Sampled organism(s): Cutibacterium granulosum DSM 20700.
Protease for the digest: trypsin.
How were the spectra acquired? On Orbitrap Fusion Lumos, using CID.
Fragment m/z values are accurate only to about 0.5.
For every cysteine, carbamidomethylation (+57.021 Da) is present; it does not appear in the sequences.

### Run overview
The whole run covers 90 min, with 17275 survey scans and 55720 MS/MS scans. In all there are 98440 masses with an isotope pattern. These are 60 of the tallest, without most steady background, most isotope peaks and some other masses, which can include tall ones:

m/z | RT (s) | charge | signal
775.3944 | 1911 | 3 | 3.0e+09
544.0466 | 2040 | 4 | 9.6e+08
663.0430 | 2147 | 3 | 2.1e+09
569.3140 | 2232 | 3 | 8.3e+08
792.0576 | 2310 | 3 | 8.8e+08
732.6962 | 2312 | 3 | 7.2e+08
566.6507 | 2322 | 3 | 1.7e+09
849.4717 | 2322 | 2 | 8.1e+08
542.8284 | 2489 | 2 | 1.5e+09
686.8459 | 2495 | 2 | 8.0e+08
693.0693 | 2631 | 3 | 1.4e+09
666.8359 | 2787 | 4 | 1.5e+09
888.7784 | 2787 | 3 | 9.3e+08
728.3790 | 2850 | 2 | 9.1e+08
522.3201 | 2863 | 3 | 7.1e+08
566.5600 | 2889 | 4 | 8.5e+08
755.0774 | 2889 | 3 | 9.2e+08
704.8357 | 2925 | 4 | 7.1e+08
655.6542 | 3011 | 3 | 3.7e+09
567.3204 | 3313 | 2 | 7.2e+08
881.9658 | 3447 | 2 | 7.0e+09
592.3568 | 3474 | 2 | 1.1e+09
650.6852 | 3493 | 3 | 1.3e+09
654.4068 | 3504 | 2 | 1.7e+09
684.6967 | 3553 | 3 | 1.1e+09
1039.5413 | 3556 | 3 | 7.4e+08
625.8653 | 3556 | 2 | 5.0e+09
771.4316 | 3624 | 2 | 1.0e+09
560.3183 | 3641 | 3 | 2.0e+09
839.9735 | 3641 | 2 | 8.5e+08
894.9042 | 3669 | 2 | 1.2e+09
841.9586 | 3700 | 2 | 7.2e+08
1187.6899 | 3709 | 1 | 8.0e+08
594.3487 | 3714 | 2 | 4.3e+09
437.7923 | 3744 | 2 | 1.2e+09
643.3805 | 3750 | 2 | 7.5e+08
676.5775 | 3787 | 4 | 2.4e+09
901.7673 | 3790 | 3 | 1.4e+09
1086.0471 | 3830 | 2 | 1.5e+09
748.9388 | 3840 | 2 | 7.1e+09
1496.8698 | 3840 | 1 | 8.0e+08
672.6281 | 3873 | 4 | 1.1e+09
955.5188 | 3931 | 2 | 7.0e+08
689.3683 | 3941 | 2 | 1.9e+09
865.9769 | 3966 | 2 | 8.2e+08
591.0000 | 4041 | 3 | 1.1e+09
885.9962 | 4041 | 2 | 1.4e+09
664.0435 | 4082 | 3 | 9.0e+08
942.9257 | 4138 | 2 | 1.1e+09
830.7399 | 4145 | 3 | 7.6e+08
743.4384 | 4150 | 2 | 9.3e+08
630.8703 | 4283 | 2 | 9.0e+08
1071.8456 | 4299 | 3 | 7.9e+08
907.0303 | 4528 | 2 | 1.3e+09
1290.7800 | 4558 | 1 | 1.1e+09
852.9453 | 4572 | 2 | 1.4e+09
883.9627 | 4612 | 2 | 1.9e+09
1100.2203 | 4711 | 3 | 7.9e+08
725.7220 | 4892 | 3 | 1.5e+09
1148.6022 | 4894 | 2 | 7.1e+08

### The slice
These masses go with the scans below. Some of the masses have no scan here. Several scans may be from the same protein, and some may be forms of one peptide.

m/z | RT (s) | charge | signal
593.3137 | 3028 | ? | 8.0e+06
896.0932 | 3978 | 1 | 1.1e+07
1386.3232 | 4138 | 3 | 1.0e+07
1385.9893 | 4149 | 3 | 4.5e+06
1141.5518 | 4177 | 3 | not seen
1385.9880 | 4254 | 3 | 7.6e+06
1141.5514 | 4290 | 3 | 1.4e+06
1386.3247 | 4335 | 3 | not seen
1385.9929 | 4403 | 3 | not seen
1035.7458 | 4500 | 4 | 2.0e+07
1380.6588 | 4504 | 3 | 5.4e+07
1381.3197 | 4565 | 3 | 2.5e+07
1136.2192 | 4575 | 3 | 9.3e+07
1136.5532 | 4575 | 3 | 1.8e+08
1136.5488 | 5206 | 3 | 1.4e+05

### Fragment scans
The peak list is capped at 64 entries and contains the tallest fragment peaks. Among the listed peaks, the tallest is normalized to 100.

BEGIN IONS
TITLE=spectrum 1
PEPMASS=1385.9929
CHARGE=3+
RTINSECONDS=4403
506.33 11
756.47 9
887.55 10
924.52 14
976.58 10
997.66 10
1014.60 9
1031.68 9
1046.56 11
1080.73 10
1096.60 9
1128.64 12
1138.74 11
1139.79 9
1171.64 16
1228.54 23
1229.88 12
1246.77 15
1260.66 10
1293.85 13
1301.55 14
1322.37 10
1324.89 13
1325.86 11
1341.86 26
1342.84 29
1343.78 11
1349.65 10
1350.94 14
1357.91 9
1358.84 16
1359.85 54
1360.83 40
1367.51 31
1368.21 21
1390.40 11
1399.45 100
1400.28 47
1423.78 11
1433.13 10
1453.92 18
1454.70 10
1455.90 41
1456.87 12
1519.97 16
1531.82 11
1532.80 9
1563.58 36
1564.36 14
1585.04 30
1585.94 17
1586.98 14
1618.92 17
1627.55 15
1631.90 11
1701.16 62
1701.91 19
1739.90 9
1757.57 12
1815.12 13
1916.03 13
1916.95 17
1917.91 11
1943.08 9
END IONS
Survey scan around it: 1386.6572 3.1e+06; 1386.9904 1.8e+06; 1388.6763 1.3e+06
Fragment assignments: 506.33 (y4) | 924.52 (y7) | 1096.60 (y9) | 1423.78 (y13) | 1171.64 (y21^2+) | 1322.37 (y24^2+) | 1350.94 (y25^2+) | 1399.45 (y26^2+) | 1455.90 (y27^2+) | 1519.97 (y28^2+) | 1563.58 (y29^2+) | 1627.55 (y30^2+) | 1701.16 (y31^2+) | 1757.57 (y32^2+) | 756.47 (b7) | 1031.68 (b9) | 1246.77 (b11) | 1359.85 (b12) | 1815.12 (b17) | 1138.74 (b21^2+) | 1367.51 (b25^2+) | 1390.40 (y26-H2O^2+) | 1014.60 (b9-NH3) | 1342.84 (b12-NH3) | 1228.54 (y22^2+ or b11-H2O) | 1293.85 (y23^2+ or b24-H2O^2+) | 1341.86 (b12-H2O or y25-H2O^2+) | 1343.78 (b12-NH3 M+1) | 1360.83 (b12 M+1)
ID: TLVNTNIFQSQIPGGMLSNMESQLEAQGAGDRM[+15.9949]DEVMK
Confidence in the match: 45%
Competing matches: TLVNTNIFQSQIPGGMLSNMESQLEAQGAGDRMDEVM[+15.9949]K, 25%; TLVNTNIFQSQIPGGMLSNM[+15.9949]ESQLEAQGAGDRMDEVMK, 15%
Localization is not certain.
Protein: Oxaloacetate decarboxylase (H641_04583, U1FCV3)

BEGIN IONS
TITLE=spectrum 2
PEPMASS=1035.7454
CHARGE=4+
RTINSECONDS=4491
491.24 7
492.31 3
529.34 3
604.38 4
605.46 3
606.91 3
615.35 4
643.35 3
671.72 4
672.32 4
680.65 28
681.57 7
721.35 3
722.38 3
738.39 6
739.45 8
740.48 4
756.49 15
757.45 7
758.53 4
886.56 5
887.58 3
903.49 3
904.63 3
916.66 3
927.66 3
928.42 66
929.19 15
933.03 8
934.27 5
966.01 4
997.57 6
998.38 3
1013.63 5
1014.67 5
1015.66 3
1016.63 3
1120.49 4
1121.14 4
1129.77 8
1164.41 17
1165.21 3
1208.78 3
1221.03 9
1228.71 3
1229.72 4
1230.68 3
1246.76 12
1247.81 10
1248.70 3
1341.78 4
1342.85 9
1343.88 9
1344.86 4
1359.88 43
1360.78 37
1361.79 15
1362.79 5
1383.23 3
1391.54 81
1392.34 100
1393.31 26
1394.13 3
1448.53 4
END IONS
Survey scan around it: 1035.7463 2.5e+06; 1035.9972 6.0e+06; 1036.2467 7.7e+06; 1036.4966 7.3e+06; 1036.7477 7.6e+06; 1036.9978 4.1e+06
Fragment assignments: 1208.78 (y11) | 1391.54 (y26^2+) | 529.34 (b5) | 643.35 (b6) | 756.49 (b7) | 903.49 (b8) | 1246.76 (b11) | 1359.88 (b12) | 680.65 (b12^2+) | 604.38 (y5-NH3) | 739.45 (b7-NH3) | 886.56 (b8-NH3) | 1013.63 (b9-H2O) | 1228.71 (b11-H2O) | 1229.72 (b11-NH3) | 1129.77 (b21-H2O^2+) | 1342.85 (y25^2+ or b12-NH3) | 740.48 (b7-NH3 M+1) | 757.45 (b7 M+1) | 887.58 (b8-NH3 M+1) | 1230.68 (b11-NH3 M+1) | 1247.81 (b11 M+1) | 1360.78 (b12 M+1)
ID: TLVNTNIFQSQIPGGMLSNMESQLEAQGAGDRMDEVMK
Confidence in the match: 90%
Protein: Oxaloacetate decarboxylase (H641_04583, U1FCV3)

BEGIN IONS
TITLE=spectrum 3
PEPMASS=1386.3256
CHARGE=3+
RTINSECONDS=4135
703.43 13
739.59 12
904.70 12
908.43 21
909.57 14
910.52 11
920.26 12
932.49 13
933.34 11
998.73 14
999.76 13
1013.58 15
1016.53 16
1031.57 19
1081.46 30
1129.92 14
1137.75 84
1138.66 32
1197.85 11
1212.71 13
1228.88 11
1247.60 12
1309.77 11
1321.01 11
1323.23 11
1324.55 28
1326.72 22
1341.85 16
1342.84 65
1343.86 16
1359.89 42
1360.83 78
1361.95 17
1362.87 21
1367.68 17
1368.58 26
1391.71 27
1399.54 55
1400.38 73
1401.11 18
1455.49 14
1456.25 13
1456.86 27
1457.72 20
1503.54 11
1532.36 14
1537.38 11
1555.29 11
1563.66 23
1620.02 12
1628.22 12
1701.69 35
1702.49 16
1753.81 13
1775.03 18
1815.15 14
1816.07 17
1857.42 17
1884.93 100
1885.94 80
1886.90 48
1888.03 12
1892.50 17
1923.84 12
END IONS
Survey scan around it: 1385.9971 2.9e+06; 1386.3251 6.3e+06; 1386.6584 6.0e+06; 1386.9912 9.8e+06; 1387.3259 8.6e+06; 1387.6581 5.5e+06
Fragment assignments: 908.43 (y7) | 1399.54 (y26^2+) | 1563.66 (y29^2+) | 1628.22 (y30^2+) | 1701.69 (y31^2+) | 1815.15 (y33^2+) | 1031.57 (b9) | 1359.89 (b12) | 1456.86 (b13) | 1016.53 (b19^2+) | 1013.58 (b9-H2O) | 1341.85 (b12-H2O) | 1137.75 (b21-H2O^2+) | 909.57 (y7 M+1) | 1457.72 (b13 M+1)
ID: TLVNTNIFQSQIPGGM[+15.9949]LSNMESQLEAQ[+0.9840]GAGDRMDEVMK
Confidence in the match: 60%
Competing matches: TLVNTNIFQSQ[+0.9840]IPGGMLSNM[+15.9949]ESQLEAQGAGDRMDEVMK, 10%; TLVNTNIFQSQIPGGMLSNM[+15.9949]ESQLEAQ[+0.9840]GAGDRMDEVMK, 5%
Localization is not certain.
Protein: Oxaloacetate decarboxylase (H641_04583, U1FCV3), if the peptide is right

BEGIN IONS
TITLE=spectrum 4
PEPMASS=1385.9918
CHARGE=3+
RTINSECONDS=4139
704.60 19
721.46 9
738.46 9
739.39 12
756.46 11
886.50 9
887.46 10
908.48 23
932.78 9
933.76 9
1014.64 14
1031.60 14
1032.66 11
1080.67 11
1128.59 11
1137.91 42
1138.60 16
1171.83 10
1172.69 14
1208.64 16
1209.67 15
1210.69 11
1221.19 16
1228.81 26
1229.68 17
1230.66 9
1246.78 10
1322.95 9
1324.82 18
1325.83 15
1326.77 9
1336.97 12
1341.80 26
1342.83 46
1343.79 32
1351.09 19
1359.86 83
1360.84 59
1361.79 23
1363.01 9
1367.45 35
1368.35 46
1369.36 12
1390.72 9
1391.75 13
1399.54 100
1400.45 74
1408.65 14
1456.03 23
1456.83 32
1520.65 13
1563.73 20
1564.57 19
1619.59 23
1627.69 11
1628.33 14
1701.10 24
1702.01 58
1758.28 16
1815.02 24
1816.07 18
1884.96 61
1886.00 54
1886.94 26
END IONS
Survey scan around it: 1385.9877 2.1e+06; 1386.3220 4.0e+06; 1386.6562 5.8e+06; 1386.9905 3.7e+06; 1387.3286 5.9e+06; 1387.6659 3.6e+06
Against scan 2, the neutral mass is about 16.00 Da heavier. The peaks in common include scan 2's b7, b11, b12 and y11. Moved by the same mass, divided by the ion's charge: scan 2's y26^2+ to 1399.54.
Fragment assignments: 908.48 (y7) | 1080.67 (y9) | 1208.64 (y11) | 704.60 (y13^2+) | 1171.83 (y21^2+) | 1399.54 (y26^2+) | 1456.03 (y27^2+) | 1627.69 (y30^2+) | 1701.10 (y31^2+) | 756.46 (b7) | 1031.60 (b9) | 1246.78 (b11) | 1359.86 (b12) | 1456.83 (b13) | 1702.01 (b16) | 1815.02 (b17) | 738.46 (b7-H2O) | 886.50 (b8-NH3) | 1014.64 (b9-NH3) | 1884.96 (b18-NH3) | 1137.91 (b21-H2O^2+) | 1341.80 (b12-H2O or y25-H2O^2+) | 1032.66 (b9 M+1) | 1209.67 (y11 M+1) | 1360.84 (b12 M+1) | 1816.07 (b17 M+1) | 1886.00 (b18-NH3 M+1)
ID: TLVNTNIFQSQIPGGMLSNM[+15.9949]ESQLEAQGAGDRMDEVMK
Confidence in the match: 75%
Competing matches: TLVNTNIFQSQIPGGM[+15.9949]LSNMESQLEAQGAGDRMDEVMK, 15%
Localization is not certain.
Protein: Oxaloacetate decarboxylase (H641_04583, U1FCV3)

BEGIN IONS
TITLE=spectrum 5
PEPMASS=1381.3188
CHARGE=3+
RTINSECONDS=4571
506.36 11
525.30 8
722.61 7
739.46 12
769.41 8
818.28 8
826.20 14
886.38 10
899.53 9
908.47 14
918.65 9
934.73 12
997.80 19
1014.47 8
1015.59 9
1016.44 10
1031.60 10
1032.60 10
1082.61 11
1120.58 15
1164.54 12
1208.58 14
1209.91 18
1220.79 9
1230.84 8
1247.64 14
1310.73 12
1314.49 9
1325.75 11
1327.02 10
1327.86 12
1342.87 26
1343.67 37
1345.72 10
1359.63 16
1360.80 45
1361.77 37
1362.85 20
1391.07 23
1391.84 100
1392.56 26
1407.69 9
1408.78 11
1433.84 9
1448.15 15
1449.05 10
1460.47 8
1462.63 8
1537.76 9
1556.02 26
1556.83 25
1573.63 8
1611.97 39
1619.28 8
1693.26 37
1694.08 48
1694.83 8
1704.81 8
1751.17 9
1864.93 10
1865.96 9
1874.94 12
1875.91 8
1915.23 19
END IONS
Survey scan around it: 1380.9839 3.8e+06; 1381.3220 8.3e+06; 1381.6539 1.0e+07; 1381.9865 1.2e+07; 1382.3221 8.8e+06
Fragment assignments: 506.36 (y4) | 908.47 (y7) | 1208.58 (y11) | 1408.78 (y13) | 1537.76 (y14) | 769.41 (y14^2+) | 826.20 (y15^2+) | 1120.58 (y20^2+) | 1220.79 (y22^2+) | 1314.49 (y24^2+) | 1391.84 (y26^2+) | 1448.15 (y27^2+) | 1556.02 (y29^2+) | 1693.26 (y31^2+) | 1915.23 (y35^2+) | 1032.60 (b9) | 1247.64 (b11) | 1360.80 (b12) | 739.46 (b7-H2O) | 886.38 (b8-H2O) | 1014.47 (b9-H2O) | 1015.59 (b9-NH3) | 1342.87 (b12-H2O or y25^2+) | 1361.77 (b12 M+1)
ID: TLVN[+0.9840]TNIFQSQIPGGMLSNMESQLEAQ[+0.9840]GAGDRMDEVMK
Confidence in the match: 35%
Competing matches: TLVNTN[+0.9840]IFQSQIPGGMLSNMESQLEAQ[+0.9840]GAGDRMDEVMK, 30%
Localization is not certain.
Protein: Oxaloacetate decarboxylase (H641_04583, U1FCV3), if the peptide is right

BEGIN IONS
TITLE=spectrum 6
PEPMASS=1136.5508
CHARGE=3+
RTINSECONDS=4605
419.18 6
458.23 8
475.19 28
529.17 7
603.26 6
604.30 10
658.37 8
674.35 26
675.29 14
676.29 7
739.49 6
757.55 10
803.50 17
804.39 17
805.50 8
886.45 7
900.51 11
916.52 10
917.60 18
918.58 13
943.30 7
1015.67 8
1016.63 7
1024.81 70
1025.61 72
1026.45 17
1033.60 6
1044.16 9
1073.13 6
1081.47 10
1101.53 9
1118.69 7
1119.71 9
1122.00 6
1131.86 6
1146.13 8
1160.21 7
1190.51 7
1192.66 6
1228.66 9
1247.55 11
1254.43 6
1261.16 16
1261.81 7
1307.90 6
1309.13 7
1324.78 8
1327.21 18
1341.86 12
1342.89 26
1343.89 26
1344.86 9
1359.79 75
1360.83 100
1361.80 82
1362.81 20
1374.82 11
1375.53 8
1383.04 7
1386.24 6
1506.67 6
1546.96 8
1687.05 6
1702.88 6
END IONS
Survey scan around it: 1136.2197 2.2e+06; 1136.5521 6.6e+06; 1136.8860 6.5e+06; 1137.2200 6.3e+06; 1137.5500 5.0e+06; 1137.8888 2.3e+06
Fragment assignments: 475.19 (y5) | 604.30 (y6) | 675.29 (y7) | 804.39 (y8) | 917.60 (y9) | 1506.67 (y14) | 1024.81 (y20^2+) | 1081.47 (y21^2+) | 1383.04 (y26^2+) | 529.17 (b5) | 1118.69 (b10) | 1359.79 (b12) | 757.55 (b14^2+) | 458.23 (y5-NH3) | 658.37 (y7-NH3) | 900.51 (y9-NH3) | 1375.53 (y13-NH3) | 739.49 (b7-NH3) | 886.45 (b8-NH3) | 1101.53 (b10-NH3) | 1228.66 (b11-H2O) | 676.29 (y7 M+1) | 805.50 (y8 M+1) | 918.58 (y9 M+1)
ID: TLVNTNIFQSQIPGGMLSNMESQLEAQ[+0.9840]GAGDR
Confidence in the match: 20%
Competing matches: TLVNTNIFQSQIPGGMLSN[+0.9840]MESQLEAQGAGDR, 20%; TLVNTN[+0.9840]IFQSQIPGGMLSNMESQLEAQGAGDR, 20%; TLVN[+0.9840]TNIFQSQIPGGMLSNMESQLEAQGAGDR, 10%
Localization is not certain.
Protein: Oxaloacetate decarboxylase (H641_04583, U1FCV3), if the peptide is right

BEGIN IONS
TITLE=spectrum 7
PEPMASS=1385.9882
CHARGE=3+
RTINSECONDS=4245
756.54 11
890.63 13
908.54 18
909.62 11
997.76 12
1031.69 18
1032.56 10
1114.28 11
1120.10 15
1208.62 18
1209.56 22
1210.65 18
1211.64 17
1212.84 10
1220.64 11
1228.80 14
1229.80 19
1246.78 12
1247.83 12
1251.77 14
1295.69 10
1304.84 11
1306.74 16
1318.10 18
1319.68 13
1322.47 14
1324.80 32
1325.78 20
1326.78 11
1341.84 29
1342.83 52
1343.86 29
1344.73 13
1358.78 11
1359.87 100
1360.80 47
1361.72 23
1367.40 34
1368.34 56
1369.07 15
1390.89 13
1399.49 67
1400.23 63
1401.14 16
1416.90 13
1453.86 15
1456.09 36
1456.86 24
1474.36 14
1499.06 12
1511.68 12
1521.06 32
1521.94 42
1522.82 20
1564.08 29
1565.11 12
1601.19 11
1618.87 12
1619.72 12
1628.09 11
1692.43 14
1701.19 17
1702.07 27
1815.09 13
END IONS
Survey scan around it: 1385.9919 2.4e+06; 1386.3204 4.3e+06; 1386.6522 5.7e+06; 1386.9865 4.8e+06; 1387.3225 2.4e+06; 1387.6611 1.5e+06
Relative to scan 2, this peptide measures about 15.99 Da heavier. Shared peaks include that scan's b7, b11, b12 and y11. Moved by the same mass, divided by the ion's charge: that scan's y26^2+ to 1399.49.
Fragment assignments: 908.54 (y7) | 1208.62 (y11) | 997.76 (y18^2+) | 1120.10 (y20^2+) | 1322.47 (y24^2+) | 1399.49 (y26^2+) | 1456.09 (y27^2+) | 1701.19 (y31^2+) | 756.54 (b7) | 1031.69 (b9) | 1246.78 (b11) | 1359.87 (b12) | 1319.68 (y12-NH3) | 1228.80 (b11-H2O) | 1342.83 (b12-NH3) | 1341.84 (b12-H2O or y25-H2O^2+) | 909.62 (y7 M+1) | 1032.56 (b9 M+1) | 1343.86 (b12-NH3 M+1) | 1360.80 (b12 M+1)
ID: TLVNTNIFQSQIPGGM[+15.9949]LSNMESQLEAQGAGDRMDEVMK
Confidence in the match: 60%
Competing matches: TLVNTNIFQSQIPGGMLSNM[+15.9949]ESQLEAQGAGDRMDEVMK, 25%
Localization is not certain.
Protein: Oxaloacetate decarboxylase (H641_04583, U1FCV3)

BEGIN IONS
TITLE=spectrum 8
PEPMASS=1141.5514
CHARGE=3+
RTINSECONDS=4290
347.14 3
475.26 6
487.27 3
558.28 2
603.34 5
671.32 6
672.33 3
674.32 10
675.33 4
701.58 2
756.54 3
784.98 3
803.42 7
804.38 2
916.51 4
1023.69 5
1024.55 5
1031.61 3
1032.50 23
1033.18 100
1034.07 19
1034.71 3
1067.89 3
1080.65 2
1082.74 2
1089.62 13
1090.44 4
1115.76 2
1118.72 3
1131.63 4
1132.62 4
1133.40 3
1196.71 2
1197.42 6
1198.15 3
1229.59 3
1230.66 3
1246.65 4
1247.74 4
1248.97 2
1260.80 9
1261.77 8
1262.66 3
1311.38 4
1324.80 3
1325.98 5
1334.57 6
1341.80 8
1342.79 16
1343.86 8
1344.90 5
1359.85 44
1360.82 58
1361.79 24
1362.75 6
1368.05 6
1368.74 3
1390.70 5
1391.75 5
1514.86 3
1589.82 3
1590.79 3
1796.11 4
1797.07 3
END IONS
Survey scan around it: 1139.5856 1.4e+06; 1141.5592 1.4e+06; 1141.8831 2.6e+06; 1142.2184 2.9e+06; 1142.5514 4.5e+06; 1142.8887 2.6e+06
Relative to scan 2, this peptide measures about 717.32 Da lighter. Recurring here: scan 2's b7, b11 and b12. Shifted by that mass, divided by the ion's charge: that scan's y26^2+ to 1032.50 (y20^2+ here).
Fragment assignments: 347.14 (y3) | 475.26 (y5) | 603.34 (y6) | 674.32 (y7) | 803.42 (y8) | 916.51 (y9) | 1131.63 (y11) | 1032.50 (y20^2+) | 1196.71 (y23^2+) | 1260.80 (y24^2+) | 756.54 (b7) | 1031.61 (b9) | 1118.72 (b10) | 1246.65 (b11) | 1359.85 (b12) | 1590.79 (y15-H2O) | 1229.59 (b11-NH3) | 1341.80 (b12-H2O) | 1342.79 (b12-NH3) | 675.33 (y7 M+1) | 804.38 (y8 M+1) | 1230.66 (b11-NH3 M+1) | 1343.86 (b12-NH3 M+1)
ID: TLVNTNIFQSQIPGGMLSNM[+15.9949]ESQLEAQGAGDR
Confidence in the match: 55%
Competing matches: TLVNTNIFQSQIPGGM[+15.9949]LSNMESQLEAQGAGDR, 35%
Localization is not certain.
Protein: Oxaloacetate decarboxylase (H641_04583, U1FCV3)

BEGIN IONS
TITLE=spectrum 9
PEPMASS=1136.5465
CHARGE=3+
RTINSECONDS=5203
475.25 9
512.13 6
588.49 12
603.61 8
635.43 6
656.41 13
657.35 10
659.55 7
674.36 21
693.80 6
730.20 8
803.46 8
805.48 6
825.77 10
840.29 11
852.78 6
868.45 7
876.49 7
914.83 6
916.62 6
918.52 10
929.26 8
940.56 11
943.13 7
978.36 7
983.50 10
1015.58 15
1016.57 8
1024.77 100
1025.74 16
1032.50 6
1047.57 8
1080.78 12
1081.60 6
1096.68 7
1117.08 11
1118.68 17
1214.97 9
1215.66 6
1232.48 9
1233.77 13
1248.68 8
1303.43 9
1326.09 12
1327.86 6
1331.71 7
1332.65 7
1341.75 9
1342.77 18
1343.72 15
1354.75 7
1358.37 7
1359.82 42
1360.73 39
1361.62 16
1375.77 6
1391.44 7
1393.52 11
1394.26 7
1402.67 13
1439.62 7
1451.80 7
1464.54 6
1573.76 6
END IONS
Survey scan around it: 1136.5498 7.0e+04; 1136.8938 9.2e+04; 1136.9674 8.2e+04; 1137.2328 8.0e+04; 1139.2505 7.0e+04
Fragment assignments: 475.25 (y5) | 674.36 (y7) | 803.46 (y8) | 916.62 (y9) | 1391.44 (y13) | 1024.77 (y20^2+) | 1326.09 (y25^2+) | 1032.50 (b9) | 1303.43 (b24^2+) | 656.41 (y7-H2O) | 1342.77 (b12-H2O) | 943.13 (b18-H2O^2+) | 1394.26 (b26-H2O^2+) | 876.49 (a8) | 1015.58 (b9-NH3 or y20-H2O^2+)
ID: TLVN[+0.9840]TNIFQSQIPGGMLSNMESQLEAQGAGDR
Confidence in the match: 50%
Competing matches: TLVNTN[+0.9840]IFQSQIPGGMLSNMESQLEAQGAGDR, 25%
Localization is not certain.
Protein: Oxaloacetate decarboxylase (H641_04583, U1FCV3), if the peptide is right

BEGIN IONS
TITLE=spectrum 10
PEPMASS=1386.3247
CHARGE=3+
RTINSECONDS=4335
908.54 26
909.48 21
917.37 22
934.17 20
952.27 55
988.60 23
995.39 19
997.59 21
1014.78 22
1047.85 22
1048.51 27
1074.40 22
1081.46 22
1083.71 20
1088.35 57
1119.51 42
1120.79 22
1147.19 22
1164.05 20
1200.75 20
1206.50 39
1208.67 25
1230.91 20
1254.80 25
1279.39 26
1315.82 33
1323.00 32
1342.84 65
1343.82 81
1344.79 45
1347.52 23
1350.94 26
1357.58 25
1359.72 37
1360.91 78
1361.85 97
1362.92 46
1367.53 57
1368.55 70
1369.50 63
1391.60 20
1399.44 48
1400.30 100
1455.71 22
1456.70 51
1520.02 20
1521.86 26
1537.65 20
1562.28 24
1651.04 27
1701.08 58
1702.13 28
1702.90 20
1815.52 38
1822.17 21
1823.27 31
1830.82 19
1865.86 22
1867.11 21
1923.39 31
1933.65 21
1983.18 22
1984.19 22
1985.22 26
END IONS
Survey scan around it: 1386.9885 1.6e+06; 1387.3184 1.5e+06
Fragment assignments: 908.54 (y7) | 1208.67 (y11) | 997.59 (y18^2+) | 1350.94 (y25^2+) | 1399.44 (y26^2+) | 1455.71 (y27^2+) | 1520.02 (y28^2+) | 1701.08 (y31^2+) | 1359.72 (b12) | 1456.70 (b13)
ID: TLVNTNIFQSQIPGGMLSNM[+15.9949]ESQLEAQGAGDRMDEVMK picked at isotope +1
Confidence in the match: 25%
Competing matches: TLVNTNIFQSQIPGGMLSNM[+15.9949]ESQLEAQ[+0.9840]GAGDRMDEVMK, 20%
Protein: Oxaloacetate decarboxylase (H641_04583, U1FCV3), if the peptide is right

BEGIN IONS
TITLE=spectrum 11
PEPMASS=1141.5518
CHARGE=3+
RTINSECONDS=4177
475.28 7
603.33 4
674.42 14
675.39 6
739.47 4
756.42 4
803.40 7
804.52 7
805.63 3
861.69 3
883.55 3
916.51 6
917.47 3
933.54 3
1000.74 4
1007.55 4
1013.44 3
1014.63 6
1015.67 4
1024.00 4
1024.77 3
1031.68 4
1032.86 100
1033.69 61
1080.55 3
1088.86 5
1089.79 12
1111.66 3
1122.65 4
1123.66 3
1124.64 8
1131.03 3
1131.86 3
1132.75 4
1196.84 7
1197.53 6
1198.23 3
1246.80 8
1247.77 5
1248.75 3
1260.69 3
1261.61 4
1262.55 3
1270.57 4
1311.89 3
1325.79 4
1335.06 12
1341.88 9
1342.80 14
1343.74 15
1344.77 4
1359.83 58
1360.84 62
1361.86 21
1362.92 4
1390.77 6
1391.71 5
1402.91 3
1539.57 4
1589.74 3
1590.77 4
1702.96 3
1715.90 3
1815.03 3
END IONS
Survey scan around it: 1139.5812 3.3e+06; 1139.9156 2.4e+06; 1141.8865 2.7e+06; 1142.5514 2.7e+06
Against scan 2, this peptide measures about 717.32 Da lighter. Recurring here: scan 2's b7, b11 and b12. Moved by the same mass, divided by the ion's charge: scan 2's y26^2+ to 1032.86 (y20^2+ here).
Fragment assignments: 475.28 (y5) | 603.33 (y6) | 674.42 (y7) | 803.40 (y8) | 916.51 (y9) | 861.69 (y16^2+) | 1032.86 (y20^2+) | 1196.84 (y23^2+) | 756.42 (b7) | 1031.68 (b9) | 1246.80 (b11) | 1359.83 (b12) | 1815.03 (b17) | 1590.77 (y15-H2O) | 739.47 (b7-NH3) | 1014.63 (b9-NH3) | 1341.88 (b12-H2O) | 1342.80 (b12-NH3) | 675.39 (y7 M+1) | 917.47 (y9 M+1) | 1015.67 (b9-NH3 M+1) | 1247.77 (b11 M+1) | 1360.84 (b12 M+1)
ID: TLVNTNIFQSQIPGGMLSNM[+15.9949]ESQLEAQGAGDR
Confidence in the match: 75%
Competing matches: TLVNTNIFQSQIPGGM[+15.9949]LSNMESQLEAQGAGDR, 10%
Localization is not certain.
Protein: Oxaloacetate decarboxylase (H641_04583, U1FCV3)

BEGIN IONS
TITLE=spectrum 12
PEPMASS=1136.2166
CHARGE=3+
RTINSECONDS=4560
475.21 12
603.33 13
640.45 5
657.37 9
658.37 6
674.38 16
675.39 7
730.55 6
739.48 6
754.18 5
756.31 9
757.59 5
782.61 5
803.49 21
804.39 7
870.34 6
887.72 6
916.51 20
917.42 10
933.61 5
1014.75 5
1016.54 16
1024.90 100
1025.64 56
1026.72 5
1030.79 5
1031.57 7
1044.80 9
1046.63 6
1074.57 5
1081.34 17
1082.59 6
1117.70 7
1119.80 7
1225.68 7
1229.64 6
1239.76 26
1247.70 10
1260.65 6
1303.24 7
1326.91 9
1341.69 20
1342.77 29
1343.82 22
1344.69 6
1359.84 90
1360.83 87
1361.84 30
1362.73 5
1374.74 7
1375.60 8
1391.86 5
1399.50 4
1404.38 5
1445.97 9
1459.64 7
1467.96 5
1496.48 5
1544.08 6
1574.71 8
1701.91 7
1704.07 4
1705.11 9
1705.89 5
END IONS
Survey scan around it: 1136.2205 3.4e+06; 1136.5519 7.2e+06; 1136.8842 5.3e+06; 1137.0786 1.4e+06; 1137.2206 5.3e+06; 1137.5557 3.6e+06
Compared with scan 2, the neutral mass is about 733.32 Da lighter. Recurring here: that scan's b7 and b12. Moved by the same mass, divided by the ion's charge: scan 2's y11 to 475.21 (y5 here), y26^2+ to 1024.90 (y20^2+ here).
Fragment assignments: 475.21 (y5) | 603.33 (y6) | 674.38 (y7) | 803.49 (y8) | 916.51 (y9) | 1044.80 (y10) | 1260.65 (y12) | 1391.86 (y13) | 1024.90 (y20^2+) | 1081.34 (y21^2+) | 756.31 (b7) | 1031.57 (b9) | 1359.84 (b12) | 1701.91 (b16) | 657.37 (y7-NH3) | 1574.71 (y15-H2O) | 739.48 (b7-NH3) | 1229.64 (b11-NH3) | 1341.69 (b12-H2O) | 1342.77 (b12-NH3) | 675.39 (y7 M+1) | 804.39 (y8 M+1) | 917.42 (y9 M+1) | 1343.82 (b12-NH3 M+1) | 1360.83 (b12 M+1)
ID: TLVNTNIFQSQIPGGMLSNMESQLEAQGAGDR
Confidence in the match: 90%
Protein: Oxaloacetate decarboxylase (H641_04583, U1FCV3)

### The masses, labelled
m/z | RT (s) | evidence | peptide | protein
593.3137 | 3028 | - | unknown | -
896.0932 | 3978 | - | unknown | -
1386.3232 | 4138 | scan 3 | TLVNTNIFQSQIPGGM[+15.9949]LSNMESQLEAQ[+0.9840]GAGDRMDEVMK (uncertain) | Oxaloacetate decarboxylase (U1FCV3), if the peptide is right
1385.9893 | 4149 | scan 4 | TLVNTNIFQSQIPGGMLSNM[+15.9949]ESQLEAQGAGDRMDEVMK (site uncertain) | Oxaloacetate decarboxylase (U1FCV3)
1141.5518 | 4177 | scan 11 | TLVNTNIFQSQIPGGMLSNM[+15.9949]ESQLEAQGAGDR (site uncertain) | Oxaloacetate decarboxylase (U1FCV3)
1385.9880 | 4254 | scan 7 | TLVNTNIFQSQIPGGM[+15.9949]LSNMESQLEAQGAGDRMDEVMK (site uncertain) | Oxaloacetate decarboxylase (U1FCV3)
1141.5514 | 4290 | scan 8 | TLVNTNIFQSQIPGGMLSNM[+15.9949]ESQLEAQGAGDR (site uncertain) | Oxaloacetate decarboxylase (U1FCV3)
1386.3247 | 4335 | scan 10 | TLVNTNIFQSQIPGGMLSNM[+15.9949]ESQLEAQGAGDRMDEVMK picked at isotope +1 (only a guess) | Oxaloacetate decarboxylase (U1FCV3), if the peptide is right
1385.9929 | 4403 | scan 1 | TLVNTNIFQSQIPGGMLSNMESQLEAQGAGDRM[+15.9949]DEVMK (site uncertain) | Oxaloacetate decarboxylase (U1FCV3)
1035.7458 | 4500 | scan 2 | TLVNTNIFQSQIPGGMLSNMESQLEAQGAGDRMDEVMK | Oxaloacetate decarboxylase (U1FCV3)
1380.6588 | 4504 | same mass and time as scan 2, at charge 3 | TLVNTNIFQSQIPGGMLSNMESQLEAQGAGDRMDEVMK | Oxaloacetate decarboxylase (U1FCV3)
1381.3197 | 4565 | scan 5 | TLVN[+0.9840]TNIFQSQIPGGMLSNMESQLEAQ[+0.9840]GAGDRMDEVMK (only a guess) | Oxaloacetate decarboxylase (U1FCV3), if the peptide is right
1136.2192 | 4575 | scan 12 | TLVNTNIFQSQIPGGMLSNMESQLEAQGAGDR | Oxaloacetate decarboxylase (U1FCV3)
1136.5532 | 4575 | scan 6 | TLVNTNIFQSQIPGGMLSNMESQLEAQ[+0.9840]GAGDR (only a guess) | Oxaloacetate decarboxylase (U1FCV3), if the peptide is right
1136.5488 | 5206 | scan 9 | TLVN[+0.9840]TNIFQSQIPGGMLSNMESQLEAQGAGDR (only a guess) | Oxaloacetate decarboxylase (U1FCV3), if the peptide is right

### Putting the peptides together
- Scans 1, 2, 4, 7, 8, 11 and 12: 2 peptides of Oxaloacetate decarboxylase (H641_04583, U1FCV3). These scans cover residues 287-324 of its 497 residues. Scans 3, 5, 6, 9 and 10 may belong here too.